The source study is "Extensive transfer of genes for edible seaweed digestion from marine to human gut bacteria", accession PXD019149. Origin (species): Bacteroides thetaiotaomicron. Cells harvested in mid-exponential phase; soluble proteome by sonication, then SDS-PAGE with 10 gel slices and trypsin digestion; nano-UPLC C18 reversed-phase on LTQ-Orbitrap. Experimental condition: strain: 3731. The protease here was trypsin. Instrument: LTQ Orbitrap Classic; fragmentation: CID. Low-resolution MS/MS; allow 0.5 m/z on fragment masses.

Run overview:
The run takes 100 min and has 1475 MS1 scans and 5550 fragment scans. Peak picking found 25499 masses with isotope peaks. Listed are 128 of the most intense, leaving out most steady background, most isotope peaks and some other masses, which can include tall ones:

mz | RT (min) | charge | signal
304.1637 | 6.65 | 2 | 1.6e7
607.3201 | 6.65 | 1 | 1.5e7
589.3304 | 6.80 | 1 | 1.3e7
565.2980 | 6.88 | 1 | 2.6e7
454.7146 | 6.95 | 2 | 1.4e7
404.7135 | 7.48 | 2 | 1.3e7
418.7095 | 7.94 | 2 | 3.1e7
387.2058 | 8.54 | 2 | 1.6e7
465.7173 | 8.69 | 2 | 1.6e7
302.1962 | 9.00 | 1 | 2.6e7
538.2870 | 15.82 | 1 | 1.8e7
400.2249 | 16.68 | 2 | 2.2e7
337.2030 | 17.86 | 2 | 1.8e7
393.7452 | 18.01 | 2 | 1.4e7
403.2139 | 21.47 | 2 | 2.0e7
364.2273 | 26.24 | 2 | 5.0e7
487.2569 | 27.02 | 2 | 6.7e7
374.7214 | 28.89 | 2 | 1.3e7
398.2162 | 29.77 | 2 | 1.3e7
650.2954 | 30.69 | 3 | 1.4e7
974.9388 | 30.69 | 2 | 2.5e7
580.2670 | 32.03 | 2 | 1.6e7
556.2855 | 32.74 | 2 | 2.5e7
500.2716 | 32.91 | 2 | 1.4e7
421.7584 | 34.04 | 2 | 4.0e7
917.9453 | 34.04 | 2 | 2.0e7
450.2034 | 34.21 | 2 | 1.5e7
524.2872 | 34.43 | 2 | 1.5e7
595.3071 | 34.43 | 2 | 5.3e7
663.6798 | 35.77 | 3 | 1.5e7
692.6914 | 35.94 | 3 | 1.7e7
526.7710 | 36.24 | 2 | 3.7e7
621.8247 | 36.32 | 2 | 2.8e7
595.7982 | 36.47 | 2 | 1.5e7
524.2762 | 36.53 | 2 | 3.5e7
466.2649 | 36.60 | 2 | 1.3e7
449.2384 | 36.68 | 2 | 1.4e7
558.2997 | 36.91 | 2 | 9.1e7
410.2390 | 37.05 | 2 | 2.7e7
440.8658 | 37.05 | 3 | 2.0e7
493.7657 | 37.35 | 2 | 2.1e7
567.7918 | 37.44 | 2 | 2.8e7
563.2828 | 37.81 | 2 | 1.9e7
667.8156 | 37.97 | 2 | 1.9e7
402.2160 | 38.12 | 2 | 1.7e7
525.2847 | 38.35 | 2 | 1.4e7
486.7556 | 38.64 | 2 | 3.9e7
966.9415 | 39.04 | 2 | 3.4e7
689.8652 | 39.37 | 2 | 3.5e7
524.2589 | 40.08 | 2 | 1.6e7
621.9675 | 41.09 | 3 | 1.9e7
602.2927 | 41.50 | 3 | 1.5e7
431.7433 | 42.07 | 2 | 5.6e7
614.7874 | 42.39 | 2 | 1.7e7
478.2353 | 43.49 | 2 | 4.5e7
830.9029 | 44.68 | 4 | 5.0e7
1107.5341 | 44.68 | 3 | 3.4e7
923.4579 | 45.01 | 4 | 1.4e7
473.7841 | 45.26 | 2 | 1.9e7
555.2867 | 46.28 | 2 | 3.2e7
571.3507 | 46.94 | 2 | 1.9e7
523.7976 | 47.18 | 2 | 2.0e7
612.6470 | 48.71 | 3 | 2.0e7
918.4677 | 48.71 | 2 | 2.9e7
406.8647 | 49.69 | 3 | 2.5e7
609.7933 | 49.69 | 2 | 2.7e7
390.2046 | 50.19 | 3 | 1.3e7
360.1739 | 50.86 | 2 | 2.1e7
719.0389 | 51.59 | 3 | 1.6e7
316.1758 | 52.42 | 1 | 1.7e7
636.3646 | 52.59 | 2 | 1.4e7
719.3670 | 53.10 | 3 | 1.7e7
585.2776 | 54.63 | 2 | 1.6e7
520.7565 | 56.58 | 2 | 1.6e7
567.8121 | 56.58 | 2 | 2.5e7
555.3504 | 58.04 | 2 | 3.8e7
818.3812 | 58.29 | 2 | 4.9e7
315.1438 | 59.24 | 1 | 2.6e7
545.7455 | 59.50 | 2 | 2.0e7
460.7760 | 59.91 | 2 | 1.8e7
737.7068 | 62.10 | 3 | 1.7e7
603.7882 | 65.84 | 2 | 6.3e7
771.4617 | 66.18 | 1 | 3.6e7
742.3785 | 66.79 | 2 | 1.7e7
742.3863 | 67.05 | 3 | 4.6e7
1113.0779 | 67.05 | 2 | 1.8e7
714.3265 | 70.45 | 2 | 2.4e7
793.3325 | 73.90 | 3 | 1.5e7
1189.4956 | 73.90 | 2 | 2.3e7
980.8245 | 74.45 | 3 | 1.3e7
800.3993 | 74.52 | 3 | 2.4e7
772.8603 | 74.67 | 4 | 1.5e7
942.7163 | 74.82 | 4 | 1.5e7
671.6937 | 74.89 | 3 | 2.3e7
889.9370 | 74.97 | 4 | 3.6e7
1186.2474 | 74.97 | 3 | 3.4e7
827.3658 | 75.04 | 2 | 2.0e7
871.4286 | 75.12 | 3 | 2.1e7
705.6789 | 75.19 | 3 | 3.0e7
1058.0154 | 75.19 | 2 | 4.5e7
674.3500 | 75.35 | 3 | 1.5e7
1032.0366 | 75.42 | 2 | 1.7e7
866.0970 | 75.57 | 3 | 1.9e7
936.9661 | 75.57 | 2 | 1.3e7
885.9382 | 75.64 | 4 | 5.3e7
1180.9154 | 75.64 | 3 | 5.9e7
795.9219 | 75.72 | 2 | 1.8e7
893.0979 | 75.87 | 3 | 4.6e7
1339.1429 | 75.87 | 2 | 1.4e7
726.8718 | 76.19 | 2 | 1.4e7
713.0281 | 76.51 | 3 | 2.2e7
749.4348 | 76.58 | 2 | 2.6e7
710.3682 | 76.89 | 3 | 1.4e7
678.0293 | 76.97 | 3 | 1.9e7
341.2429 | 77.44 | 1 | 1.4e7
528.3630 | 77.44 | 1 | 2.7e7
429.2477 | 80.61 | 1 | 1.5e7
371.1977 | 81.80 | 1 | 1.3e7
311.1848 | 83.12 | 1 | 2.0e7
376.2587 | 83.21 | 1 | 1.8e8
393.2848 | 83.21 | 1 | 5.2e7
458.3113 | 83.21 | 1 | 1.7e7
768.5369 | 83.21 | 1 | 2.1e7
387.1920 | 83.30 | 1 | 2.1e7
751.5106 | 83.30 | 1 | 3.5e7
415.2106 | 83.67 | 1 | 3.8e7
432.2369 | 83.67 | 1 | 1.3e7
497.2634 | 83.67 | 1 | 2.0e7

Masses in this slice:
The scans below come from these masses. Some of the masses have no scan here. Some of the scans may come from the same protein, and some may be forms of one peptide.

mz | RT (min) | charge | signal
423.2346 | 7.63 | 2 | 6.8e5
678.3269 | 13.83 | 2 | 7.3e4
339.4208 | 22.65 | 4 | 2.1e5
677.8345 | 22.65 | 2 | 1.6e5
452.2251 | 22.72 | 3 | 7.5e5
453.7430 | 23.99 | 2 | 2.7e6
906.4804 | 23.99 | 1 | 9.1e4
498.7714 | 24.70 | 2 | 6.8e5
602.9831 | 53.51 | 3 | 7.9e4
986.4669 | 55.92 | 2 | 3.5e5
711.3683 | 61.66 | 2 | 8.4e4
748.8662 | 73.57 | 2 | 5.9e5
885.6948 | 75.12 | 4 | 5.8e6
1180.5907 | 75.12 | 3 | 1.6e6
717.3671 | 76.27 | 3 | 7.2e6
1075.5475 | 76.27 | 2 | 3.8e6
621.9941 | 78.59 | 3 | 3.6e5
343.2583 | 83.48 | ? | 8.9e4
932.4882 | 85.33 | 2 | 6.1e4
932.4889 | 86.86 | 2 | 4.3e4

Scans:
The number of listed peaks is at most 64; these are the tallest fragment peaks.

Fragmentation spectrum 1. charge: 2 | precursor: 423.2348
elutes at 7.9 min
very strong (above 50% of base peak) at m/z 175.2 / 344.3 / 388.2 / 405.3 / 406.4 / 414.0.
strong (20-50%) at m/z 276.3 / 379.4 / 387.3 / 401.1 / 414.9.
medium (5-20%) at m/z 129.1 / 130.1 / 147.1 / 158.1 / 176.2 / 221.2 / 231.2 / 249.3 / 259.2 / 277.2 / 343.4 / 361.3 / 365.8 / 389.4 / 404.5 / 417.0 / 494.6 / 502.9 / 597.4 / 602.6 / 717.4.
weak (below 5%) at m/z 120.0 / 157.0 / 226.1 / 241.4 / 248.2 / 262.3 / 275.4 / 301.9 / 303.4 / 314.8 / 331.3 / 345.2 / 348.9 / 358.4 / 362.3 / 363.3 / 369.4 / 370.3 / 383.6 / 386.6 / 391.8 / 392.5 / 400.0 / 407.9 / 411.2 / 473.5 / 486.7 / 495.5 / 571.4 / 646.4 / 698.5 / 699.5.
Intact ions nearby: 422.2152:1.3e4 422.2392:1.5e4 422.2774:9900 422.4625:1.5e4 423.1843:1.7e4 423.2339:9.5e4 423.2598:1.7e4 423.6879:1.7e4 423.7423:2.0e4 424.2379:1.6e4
Possible identities: no reliable match

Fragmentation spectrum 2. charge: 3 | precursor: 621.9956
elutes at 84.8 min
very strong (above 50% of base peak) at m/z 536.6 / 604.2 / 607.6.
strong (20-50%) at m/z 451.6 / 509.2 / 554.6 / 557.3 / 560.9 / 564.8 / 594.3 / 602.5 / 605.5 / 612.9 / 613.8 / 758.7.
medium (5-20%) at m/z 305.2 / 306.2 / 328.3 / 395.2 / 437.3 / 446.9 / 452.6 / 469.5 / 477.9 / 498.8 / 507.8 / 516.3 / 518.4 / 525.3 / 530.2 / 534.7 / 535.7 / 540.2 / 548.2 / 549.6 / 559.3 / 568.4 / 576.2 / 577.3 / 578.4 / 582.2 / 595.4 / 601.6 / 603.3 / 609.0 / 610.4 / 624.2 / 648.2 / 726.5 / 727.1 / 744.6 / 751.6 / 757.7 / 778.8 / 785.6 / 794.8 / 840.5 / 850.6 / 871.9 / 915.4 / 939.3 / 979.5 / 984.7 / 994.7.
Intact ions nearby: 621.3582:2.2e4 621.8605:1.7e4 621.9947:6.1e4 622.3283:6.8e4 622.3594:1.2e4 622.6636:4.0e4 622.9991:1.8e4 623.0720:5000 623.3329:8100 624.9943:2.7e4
Possible identities:
#1 ELGLNSETAVVFNLTEK - 0.90
Protein: Phosphoenolpyruvate carboxykinase (ATP) (pckA, Q8A414)
Identified fragments:
- b4-H2O, 395.2
- b10^2, 507.8
- b11^2, 557.3
- y5, 604.2
- y13^2, 726.5
- b14^2, 744.6
- y6, 751.6
- y7 or b16-H2O^2, 850.6
- b9, 915.4

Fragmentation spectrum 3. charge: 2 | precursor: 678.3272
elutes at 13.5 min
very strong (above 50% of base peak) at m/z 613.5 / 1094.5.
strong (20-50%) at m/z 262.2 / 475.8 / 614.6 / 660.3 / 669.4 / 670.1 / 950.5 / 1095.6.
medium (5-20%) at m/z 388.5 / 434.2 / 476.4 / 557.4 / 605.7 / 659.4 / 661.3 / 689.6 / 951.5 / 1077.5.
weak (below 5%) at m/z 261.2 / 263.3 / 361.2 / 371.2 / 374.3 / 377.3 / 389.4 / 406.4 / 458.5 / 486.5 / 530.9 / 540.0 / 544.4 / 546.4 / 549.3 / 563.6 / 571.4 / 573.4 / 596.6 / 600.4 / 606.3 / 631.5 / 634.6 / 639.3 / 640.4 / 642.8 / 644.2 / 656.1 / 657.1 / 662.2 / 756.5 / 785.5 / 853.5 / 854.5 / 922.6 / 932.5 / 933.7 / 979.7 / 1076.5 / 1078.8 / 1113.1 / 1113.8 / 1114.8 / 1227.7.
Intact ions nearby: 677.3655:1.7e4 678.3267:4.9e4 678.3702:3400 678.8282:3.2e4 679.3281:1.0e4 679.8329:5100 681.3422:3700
Possible identities:
#1 KNYPPGQHGN[Deamidated]SR - 0.99
Protein: Small ribosomal subunit protein uS4 (rpsD, Q8A4A1)
Identified fragments:
- y2, 262.2
- y3, 377.3
- b3, 406.4
- y4, 434.2
- y9^2, 475.8
- b4-NH3, 486.5
- y10^2, 557.4
- y5, 571.4
- b5, 600.4
- b6-H2O, 639.3
- precursor-H2O^2, 669.4
- y7, 756.5
- b7, 785.5
- y8, 853.5
- y8 isotope, 854.5
- b8, 922.6
- y9-H2O, 932.5
- y9, 950.5
- y9 isotope, 951.5
- b9, 979.7
- b10-H2O, 1076.5
- b10-NH3, 1077.5
- b10, 1094.5
- b10 isotope, 1095.6
- y10, 1113.8
- y10 isotope, 1114.8

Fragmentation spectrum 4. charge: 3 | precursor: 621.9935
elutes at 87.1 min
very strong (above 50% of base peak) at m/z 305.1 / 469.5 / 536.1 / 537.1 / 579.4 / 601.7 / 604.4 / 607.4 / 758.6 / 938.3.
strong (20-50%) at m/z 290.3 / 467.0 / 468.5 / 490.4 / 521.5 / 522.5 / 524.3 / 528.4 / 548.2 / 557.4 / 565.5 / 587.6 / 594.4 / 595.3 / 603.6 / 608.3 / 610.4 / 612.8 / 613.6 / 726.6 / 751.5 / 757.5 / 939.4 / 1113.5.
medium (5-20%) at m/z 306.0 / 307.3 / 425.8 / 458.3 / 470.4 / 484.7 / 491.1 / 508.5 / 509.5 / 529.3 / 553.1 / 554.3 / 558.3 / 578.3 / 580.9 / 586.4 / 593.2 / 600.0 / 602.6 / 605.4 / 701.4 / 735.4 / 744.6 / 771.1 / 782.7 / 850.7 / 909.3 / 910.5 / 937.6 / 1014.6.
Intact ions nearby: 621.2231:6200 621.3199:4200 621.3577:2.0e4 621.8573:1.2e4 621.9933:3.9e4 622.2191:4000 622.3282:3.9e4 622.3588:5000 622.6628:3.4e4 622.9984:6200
The same precursor as scan 2, but 2 min later. The peaks in common include that scan's b11^2, b14^2, y5, y6 and y13^2.
Possible identities:
#1 ELGLNSETAVVFNLTEK - 0.90
Protein: Phosphoenolpyruvate carboxykinase (ATP) (pckA, Q8A414)
Identified fragments:
- y7^2, 425.8
- b9^2, 458.3
- y4, 490.4
- b11^2, 557.4
- y5-H2O or a6, 586.4
- y5, 604.4
- y5 isotope, 605.4
- y13^2, 726.6
- b14^2, 744.6
- y6, 751.5
- y7 or b16-H2O^2, 850.7
- b10, 1014.6
- b11, 1113.5

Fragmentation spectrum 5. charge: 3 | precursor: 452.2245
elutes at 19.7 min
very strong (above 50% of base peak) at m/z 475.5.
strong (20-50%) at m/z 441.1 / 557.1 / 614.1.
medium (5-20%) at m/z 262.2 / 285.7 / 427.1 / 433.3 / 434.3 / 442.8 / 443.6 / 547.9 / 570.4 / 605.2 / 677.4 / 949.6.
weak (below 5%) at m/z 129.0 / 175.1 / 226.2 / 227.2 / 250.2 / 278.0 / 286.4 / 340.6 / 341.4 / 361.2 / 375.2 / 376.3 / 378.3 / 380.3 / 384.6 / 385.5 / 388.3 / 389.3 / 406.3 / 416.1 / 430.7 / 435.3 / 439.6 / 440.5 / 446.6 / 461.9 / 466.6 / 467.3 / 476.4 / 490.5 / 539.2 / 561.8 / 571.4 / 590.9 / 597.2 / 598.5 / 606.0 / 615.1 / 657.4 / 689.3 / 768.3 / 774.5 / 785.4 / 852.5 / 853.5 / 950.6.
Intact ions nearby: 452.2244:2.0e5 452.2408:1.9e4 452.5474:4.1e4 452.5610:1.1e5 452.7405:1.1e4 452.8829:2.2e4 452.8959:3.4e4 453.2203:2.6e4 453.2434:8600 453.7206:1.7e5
Against scan 3, the neutral mass is about 0.99 Da lighter. The peaks in common include scan 3's b3, b7, y2, y9^2 and y10^2.
Possible identities:
#1 KNYPPGQHGNSR - 0.99
Protein: Small ribosomal subunit protein uS4 (rpsD, Q8A4A1)
Identified fragments:
- b2-NH3, 226.2
- y2, 262.2
- y5^2, 285.7
- b3-NH3, 389.3
- b3, 406.3
- y8^2, 427.1
- y4, 433.3
- y9^2, 475.5
- y10^2, 557.1
- y5, 570.4
- y5 isotope, 571.4
- y11^2, 614.1
- b7, 785.4
- y8, 852.5
- y8 isotope, 853.5
- y9, 949.6
- y9 isotope, 950.6

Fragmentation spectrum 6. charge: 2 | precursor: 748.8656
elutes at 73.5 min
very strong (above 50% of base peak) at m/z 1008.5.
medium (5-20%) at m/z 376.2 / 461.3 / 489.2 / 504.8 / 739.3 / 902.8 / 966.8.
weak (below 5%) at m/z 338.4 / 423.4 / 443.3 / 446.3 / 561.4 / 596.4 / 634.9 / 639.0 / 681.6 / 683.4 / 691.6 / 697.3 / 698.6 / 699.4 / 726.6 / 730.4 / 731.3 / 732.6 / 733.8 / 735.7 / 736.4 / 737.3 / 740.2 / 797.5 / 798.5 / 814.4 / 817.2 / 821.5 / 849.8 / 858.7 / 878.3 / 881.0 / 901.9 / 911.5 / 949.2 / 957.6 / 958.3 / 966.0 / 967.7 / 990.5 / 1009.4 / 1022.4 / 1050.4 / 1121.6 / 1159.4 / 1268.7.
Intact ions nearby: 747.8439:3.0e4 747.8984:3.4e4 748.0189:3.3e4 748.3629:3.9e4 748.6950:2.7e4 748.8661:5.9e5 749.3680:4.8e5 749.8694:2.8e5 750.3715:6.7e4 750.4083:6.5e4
Possible identities:
#1 LDFLPLDSEEYR - 0.99
Protein: Uncharacterized protein (GAN75_10100, A0A7J5JZD3)
Identified fragments:
- b3, 376.2
- a4, 461.3
- b4, 489.2
- y8^2, 504.8
- y9^2, 561.4
- y10^2, 634.9
- y5, 683.4
- b6, 699.4
- y6, 798.5
- y7, 911.5
- y8-H2O, 990.5
- y8, 1008.5
- y8 isotope, 1009.4
- y9, 1121.6

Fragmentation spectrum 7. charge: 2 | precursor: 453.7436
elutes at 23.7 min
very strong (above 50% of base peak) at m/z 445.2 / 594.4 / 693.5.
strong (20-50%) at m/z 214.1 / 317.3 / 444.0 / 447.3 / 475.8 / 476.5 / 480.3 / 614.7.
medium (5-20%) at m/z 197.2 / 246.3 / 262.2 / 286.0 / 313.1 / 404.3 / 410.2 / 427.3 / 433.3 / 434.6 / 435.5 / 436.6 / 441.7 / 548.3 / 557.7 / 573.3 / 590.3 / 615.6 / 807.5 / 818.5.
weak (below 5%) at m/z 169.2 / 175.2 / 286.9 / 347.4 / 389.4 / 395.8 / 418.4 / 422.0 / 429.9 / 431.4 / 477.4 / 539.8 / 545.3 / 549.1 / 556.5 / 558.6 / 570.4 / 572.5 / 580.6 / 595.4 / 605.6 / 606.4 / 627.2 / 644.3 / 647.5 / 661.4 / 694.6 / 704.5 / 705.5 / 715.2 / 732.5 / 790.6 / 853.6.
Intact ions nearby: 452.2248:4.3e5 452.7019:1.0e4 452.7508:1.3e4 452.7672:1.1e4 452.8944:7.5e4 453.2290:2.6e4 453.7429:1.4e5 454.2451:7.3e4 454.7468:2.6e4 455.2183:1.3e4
Possible identities:
#1 VNVNYAAR - 0.99
Protein: Lipid-binding hydrolase (KHY35_06315, A0A943HNS1)
Identified fragments:
- y1, 175.2
- b2-NH3, 197.2
- b2, 214.1
- y2, 246.3
- b3, 313.1
- y3, 317.3
- b4-NH3, 410.2
- b4, 427.3
- precursor-H2O^2, 445.2
- y4, 480.3
- b5-NH3, 573.3
- b5, 590.3
- y5, 594.4
- y5 isotope, 595.4
- b6-NH3, 644.3
- b6, 661.4
- y6, 693.5
- y6 isotope, 694.6
- a7, 704.5
- b7, 732.5
- y7, 807.5

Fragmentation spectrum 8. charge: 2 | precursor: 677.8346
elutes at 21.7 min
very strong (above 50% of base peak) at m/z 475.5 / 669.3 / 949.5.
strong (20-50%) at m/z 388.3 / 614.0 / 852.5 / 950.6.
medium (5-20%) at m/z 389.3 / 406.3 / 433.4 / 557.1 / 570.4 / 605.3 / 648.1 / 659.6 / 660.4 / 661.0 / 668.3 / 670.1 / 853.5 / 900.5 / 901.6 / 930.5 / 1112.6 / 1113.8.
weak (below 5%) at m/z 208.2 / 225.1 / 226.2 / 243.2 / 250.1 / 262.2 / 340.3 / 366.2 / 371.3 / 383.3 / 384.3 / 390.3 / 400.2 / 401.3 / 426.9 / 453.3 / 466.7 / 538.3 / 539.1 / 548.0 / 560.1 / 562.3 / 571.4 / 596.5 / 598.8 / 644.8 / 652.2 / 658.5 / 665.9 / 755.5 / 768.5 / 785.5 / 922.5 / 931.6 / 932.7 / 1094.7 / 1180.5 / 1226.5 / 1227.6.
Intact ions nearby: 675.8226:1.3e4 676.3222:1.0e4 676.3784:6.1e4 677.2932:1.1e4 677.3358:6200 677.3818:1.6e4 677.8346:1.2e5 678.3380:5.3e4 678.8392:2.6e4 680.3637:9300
Same neutral mass as scan 5, in a different charge state, but 2 min later. The peaks in common include scan 5's y4, y5, y8, y8^2, y9, y9^2, y10^2 and y11^2.
Possible identities:
#1 KNYPPGQHGNSR - 0.99
Protein: Small ribosomal subunit protein uS4 (rpsD, Q8A4A1)
Identified fragments:
- b2-NH3, 226.2
- b2, 243.2
- y2, 262.2
- b3-H2O, 388.3
- b3, 406.3
- y8^2, 426.9
- y4, 433.4
- y9^2, 475.5
- y10^2, 557.1
- y5, 570.4
- y5 isotope, 571.4
- y11^2, 614.0
- precursor-H2O^2, 669.3
- y7, 755.5
- b7-NH3, 768.5
- b7, 785.5
- y8, 852.5
- y8 isotope, 853.5
- b8, 922.5
- y9, 949.5
- y9 isotope, 950.6
- y10-H2O, 1094.7
- y10, 1112.6
- y10 isotope, 1113.8

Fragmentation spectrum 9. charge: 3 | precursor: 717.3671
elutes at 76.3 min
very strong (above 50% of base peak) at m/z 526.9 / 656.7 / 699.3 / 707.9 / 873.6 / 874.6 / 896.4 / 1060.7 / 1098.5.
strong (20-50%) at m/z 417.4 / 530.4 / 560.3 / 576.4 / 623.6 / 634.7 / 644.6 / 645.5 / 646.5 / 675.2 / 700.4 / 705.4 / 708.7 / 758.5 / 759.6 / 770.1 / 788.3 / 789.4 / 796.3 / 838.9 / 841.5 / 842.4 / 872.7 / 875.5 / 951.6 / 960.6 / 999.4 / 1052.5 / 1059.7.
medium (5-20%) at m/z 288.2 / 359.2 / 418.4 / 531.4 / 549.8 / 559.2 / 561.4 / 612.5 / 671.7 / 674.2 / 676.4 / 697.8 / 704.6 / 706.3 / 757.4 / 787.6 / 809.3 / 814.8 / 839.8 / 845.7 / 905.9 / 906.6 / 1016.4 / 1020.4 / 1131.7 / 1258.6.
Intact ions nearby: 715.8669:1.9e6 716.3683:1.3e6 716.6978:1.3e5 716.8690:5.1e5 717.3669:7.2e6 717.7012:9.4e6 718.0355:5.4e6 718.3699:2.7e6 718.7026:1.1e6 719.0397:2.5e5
Possible identities:
#1 VMPYFDFVVPTELPGVDPK - 0.90
Protein: Phosphoenolpyruvate carboxykinase (ATP) (pckA, Q8A414)
Identified fragments:
- y3, 359.2
- y10^2, 526.9
- b9^2, 549.8
- y11^2, 576.4
- y6, 612.5
- y13^2, 699.3
- b13^2, 770.1
- b16^2, 896.4
- y17^2, 960.6
- b8, 999.4
- y10, 1052.5
- b9, 1098.5

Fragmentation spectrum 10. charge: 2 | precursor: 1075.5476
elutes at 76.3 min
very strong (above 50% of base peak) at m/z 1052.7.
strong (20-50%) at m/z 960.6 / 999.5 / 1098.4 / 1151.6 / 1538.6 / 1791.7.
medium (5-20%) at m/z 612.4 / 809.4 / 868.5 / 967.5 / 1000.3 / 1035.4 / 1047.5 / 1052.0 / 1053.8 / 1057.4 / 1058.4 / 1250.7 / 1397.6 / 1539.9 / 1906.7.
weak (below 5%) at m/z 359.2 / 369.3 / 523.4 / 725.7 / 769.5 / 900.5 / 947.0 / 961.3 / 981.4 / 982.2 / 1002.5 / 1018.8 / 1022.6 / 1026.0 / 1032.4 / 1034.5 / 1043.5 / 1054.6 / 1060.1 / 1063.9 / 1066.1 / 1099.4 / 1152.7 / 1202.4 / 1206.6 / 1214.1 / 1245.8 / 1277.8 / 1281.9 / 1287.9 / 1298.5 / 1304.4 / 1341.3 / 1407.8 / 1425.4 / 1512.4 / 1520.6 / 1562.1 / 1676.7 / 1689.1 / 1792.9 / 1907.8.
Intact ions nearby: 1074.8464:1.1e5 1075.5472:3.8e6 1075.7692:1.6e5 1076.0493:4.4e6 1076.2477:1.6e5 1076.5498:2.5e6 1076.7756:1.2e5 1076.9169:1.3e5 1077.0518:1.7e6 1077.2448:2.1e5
The same neutral mass as scan 9, at another charge and at about the same time. Shared peaks include scan 9's b8, b9, y3, y6, y10 and y17^2.
Possible identities:
#1 VMPYFDFVVPTELPGVDPK - 0.99
Protein: Phosphoenolpyruvate carboxykinase (ATP) (pckA, Q8A414)
Identified fragments:
- y3, 359.2
- y6, 612.4
- b7, 900.5
- y17^2, 960.6
- b8-H2O, 981.4
- b8, 999.5
- b8 isotope, 1000.3
- y18^2, 1026.0
- y10-H2O, 1034.5
- y10-NH3, 1035.4
- y10, 1052.7
- y10 isotope, 1053.8
- b9, 1098.4
- b9 isotope, 1099.4
- y11, 1151.6
- y11 isotope, 1152.7
- y12, 1250.7
- b12-H2O, 1407.8
- b13-H2O, 1520.6
- b13, 1538.6
- b16, 1791.7
- b16 isotope, 1792.9
- b17, 1906.7
- b17 isotope, 1907.8

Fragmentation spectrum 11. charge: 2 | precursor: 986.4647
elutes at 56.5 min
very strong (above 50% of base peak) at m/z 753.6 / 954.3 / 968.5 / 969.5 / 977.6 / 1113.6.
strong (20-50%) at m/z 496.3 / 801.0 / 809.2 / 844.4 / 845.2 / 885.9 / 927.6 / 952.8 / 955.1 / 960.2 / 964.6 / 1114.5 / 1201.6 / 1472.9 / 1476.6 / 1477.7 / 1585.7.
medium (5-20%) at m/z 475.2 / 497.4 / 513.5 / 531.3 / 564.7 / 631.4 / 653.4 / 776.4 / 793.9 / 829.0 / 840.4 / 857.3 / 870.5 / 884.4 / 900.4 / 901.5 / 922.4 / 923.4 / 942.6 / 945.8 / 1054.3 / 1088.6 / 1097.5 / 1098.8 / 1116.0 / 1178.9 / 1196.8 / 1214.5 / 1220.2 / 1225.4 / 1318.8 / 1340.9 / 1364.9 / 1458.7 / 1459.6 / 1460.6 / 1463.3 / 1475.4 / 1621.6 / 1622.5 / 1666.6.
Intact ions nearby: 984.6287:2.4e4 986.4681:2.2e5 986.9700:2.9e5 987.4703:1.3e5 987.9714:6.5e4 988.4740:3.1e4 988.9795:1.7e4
Possible identities:
#1 GQVTN[Deamidated]M[Oxidation]GAVNVMTGVYTGR - 0.45
#2 GQVTNMGAVN[Deamidated]VM[Oxidation]TGVYTGR - 0.15
The doubt is over which residue is modified.
Protein: Phosphoenolpyruvate carboxykinase (ATP) (pckA, Q8A414), if the peptide is right
Identified fragments, assuming the first:
- y4, 496.3
- y4 isotope, 497.4
- b6-NH3, 631.4
- y7, 753.6
- b8, 776.4
- y15^2, 793.9
- y16^2, 844.4
- b9-H2O, 857.3
- y8, 884.4
- precursor-H2O^2, 977.6
- b11, 1088.6
- y10, 1097.5
- y11, 1196.8
- b12-H2O, 1201.6
- b15-H2O, 1458.7
- b15-H2O isotope, 1459.6
- b15, 1476.6
- b15 isotope, 1477.7
- b16-H2O, 1621.6

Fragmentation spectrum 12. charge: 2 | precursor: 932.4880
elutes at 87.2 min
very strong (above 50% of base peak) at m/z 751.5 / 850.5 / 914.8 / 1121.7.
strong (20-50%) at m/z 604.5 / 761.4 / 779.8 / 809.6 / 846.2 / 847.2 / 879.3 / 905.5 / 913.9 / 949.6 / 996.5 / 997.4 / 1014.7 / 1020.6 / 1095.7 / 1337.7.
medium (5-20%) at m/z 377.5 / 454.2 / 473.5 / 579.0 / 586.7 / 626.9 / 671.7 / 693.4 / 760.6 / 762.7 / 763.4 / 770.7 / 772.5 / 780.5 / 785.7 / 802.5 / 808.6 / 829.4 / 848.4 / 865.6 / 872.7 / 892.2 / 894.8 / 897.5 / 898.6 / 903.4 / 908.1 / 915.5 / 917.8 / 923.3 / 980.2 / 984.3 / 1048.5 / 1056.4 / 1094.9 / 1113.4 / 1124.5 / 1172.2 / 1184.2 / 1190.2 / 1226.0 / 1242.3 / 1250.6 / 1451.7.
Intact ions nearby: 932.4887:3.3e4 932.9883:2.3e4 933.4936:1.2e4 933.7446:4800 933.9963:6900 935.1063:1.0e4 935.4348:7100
The same neutral mass as scan 4, in a different charge state and at about the same time. Recurring here: that scan's b10, b11, y5 and y6.
Possible identities:
#1 ELGLNSETAVVFNLTEK - 0.99
Protein: Phosphoenolpyruvate carboxykinase (ATP) (pckA, Q8A414)
Identified fragments:
- y3, 377.5
- y4-NH3, 473.5
- y5, 604.5
- y6, 751.5
- y7, 850.5
- b9-H2O, 897.5
- b9, 915.5
- y8, 949.6
- b10-H2O, 996.5
- b10, 1014.7
- y9, 1020.6
- b11-H2O, 1095.7
- b11, 1113.4
- y10, 1121.7
- y11, 1250.6
- y12, 1337.7
- y13, 1451.7

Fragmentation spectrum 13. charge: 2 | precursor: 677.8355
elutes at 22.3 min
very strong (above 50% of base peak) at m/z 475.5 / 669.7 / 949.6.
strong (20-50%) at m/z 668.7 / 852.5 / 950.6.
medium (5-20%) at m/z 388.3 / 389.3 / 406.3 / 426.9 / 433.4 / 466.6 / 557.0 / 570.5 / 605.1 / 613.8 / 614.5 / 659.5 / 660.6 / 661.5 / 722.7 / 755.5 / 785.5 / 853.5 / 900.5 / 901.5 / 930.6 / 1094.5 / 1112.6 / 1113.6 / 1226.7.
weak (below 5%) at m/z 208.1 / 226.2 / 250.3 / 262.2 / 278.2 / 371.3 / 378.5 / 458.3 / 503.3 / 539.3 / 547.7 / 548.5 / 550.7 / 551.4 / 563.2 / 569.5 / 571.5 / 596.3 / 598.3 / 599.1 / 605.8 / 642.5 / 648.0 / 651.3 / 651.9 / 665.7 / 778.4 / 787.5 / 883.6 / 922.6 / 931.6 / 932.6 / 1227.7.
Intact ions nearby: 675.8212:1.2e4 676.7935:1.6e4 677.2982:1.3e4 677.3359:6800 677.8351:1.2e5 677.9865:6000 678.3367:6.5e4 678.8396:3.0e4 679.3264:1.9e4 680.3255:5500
Same precursor as scan 8. Recurring here: that scan's y7, y8, y8^2, y9, y9^2, y10, y10^2 and y11^2.
Possible identities:
#1 KNYPPGQHGNSR - 0.99
Protein: Small ribosomal subunit protein uS4 (rpsD, Q8A4A1)
Identified fragments:
- b2-NH3, 226.2
- y2, 262.2
- b3-H2O, 388.3
- b3, 406.3
- y8^2, 426.9
- y4, 433.4
- y9^2, 475.5
- b4, 503.3
- y10^2, 557.0
- y5, 570.5
- y5 isotope, 571.5
- y11-H2O^2, 605.1
- y11^2, 613.8
- precursor-H2O^2, 668.7
- y7, 755.5
- b7, 785.5
- y8, 852.5
- y8 isotope, 853.5
- b8, 922.6
- y9, 949.6
- y9 isotope, 950.6
- y10-H2O, 1094.5
- y10, 1112.6
- y10 isotope, 1113.6
- y11, 1226.7
- y11 isotope, 1227.7

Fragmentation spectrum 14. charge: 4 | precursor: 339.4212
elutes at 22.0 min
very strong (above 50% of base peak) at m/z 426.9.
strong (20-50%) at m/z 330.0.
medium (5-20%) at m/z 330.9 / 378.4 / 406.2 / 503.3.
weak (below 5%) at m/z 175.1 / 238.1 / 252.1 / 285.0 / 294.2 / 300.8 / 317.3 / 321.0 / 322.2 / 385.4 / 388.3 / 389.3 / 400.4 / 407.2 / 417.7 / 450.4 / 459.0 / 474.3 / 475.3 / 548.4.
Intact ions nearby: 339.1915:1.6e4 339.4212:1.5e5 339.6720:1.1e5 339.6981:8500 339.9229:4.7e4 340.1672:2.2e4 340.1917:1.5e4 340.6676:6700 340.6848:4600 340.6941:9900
Same neutral mass as scan 13, at another charge and at about the same time. The peaks in common include that scan's b3, b4 and y8^2.
Possible identities:
#1 KNYPPGQHGNSR - 0.90
Protein: Small ribosomal subunit protein uS4 (rpsD, Q8A4A1)
Identified fragments:
- b4^2, 252.1
- y9^3, 317.3
- y7^2, 378.4
- b3-H2O, 388.3
- b3-H2O isotope, 389.3
- b3, 406.2
- b3 isotope, 407.2
- y8^2, 426.9
- b4, 503.3

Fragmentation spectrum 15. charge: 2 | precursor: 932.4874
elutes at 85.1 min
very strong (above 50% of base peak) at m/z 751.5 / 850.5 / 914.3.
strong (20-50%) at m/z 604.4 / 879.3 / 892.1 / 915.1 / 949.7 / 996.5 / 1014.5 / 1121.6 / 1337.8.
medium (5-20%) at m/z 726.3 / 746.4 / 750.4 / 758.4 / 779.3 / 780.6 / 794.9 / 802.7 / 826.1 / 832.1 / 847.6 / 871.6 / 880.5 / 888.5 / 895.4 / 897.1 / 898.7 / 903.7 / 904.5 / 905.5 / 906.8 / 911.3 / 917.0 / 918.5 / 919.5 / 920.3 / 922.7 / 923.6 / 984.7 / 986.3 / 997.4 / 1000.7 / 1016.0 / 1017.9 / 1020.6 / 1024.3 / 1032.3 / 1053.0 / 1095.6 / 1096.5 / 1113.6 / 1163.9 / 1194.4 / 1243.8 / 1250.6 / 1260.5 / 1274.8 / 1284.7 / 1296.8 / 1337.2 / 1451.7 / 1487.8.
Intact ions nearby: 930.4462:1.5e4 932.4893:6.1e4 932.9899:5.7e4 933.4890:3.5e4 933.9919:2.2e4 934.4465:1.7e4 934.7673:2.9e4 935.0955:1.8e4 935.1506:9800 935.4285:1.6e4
Same precursor as scan 12, but 2 min earlier. Shared peaks include scan 12's y6, y7, y8, y9, y10, y11, y12 and y13.
Possible identities:
#1 ELGLNSETAVVFNLTEK - 0.99
Protein: Phosphoenolpyruvate carboxykinase (ATP) (pckA, Q8A414)
Identified fragments:
- y5, 604.4
- b7-NH3, 726.3
- y6, 751.5
- y7, 850.5
- precursor-H2O^2, 923.6
- y8, 949.7
- b10-H2O, 996.5
- b10-H2O isotope, 997.4
- b10, 1014.5
- y9, 1020.6
- b11-H2O, 1095.6
- b11, 1113.6
- y10, 1121.6
- b12-NH3, 1243.8
- y11, 1250.6
- b12, 1260.5
- y12, 1337.8
- y13, 1451.7
- b14, 1487.8

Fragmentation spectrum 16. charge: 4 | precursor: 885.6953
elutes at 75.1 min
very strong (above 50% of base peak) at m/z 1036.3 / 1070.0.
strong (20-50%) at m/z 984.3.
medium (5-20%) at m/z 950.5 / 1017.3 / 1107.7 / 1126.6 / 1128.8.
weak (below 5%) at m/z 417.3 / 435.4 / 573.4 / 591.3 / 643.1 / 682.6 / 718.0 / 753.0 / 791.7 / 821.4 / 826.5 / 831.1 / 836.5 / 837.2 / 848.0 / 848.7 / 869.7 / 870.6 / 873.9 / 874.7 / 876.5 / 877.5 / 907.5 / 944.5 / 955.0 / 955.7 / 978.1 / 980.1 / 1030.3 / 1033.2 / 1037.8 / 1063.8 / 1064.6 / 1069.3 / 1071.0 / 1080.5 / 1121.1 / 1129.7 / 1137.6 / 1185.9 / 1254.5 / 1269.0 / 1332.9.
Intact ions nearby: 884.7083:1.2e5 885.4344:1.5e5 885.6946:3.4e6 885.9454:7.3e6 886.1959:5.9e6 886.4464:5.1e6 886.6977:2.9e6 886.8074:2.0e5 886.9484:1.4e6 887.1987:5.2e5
Possible identities:
#1 YGITGVTEIVHNPSYDVLFAEETKPGLEGFEK - 0.99
Protein: Phosphoenolpyruvate carboxykinase (ATP) (pckA, Q8A414)
Identified fragments:
- y14^2, 791.7
- y22^3, 836.5
- y15^2, 848.0
- y23^3, 869.7
- y8, 876.5
- y8 isotope, 877.5
- y26^3, 984.3
- y27^3, 1017.3
- y18^2 or y28^3, 1036.3
- y29^3, 1070.0
- y30^3, 1107.7
- y31^3, 1126.6
- y20^2, 1128.8
- y21^2, 1185.9
- y22^2, 1254.5

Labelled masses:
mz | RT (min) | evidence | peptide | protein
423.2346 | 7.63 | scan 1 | not assigned | -
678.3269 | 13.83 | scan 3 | KNYPPGQHGN[Deamidated]SR | rpsD
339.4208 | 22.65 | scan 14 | KNYPPGQHGNSR | rpsD
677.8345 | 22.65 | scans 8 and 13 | KNYPPGQHGNSR | rpsD
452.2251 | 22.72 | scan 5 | KNYPPGQHGNSR | rpsD
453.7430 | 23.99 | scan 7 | VNVNYAAR | Lipid-binding hydrolase (A0A943HNS1)
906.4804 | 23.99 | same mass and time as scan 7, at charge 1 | VNVNYAAR | Lipid-binding hydrolase (A0A943HNS1)
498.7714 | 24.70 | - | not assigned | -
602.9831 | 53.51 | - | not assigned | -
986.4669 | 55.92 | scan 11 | GQVTN[Deamidated]M[Oxidation]GAVNVMTGVYTGR (only a guess) | pckA, if the peptide is right
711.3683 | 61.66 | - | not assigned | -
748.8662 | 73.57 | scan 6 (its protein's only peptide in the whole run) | LDFLPLDSEEYR | Uncharacterized protein (A0A7J5JZD3) (rests on one peptide)
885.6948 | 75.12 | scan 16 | YGITGVTEIVHNPSYDVLFAEETKPGLEGFEK | pckA
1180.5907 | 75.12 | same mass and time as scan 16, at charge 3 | YGITGVTEIVHNPSYDVLFAEETKPGLEGFEK | pckA
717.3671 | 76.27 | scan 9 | VMPYFDFVVPTELPGVDPK | pckA
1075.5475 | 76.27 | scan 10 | VMPYFDFVVPTELPGVDPK | pckA
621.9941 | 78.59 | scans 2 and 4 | ELGLNSETAVVFNLTEK | pckA
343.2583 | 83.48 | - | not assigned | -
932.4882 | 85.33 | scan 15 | ELGLNSETAVVFNLTEK | pckA
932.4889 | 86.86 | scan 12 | ELGLNSETAVVFNLTEK | pckA

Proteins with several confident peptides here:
- Scans 2, 4, 9, 10, 12, 15 and 16: 3 peptides of Phosphoenolpyruvate carboxykinase (ATP) (pckA, Q8A414). These scans cover residues 9-40, 176-192 and 469-487 of its 535 residues. Scan 11 may belong here too.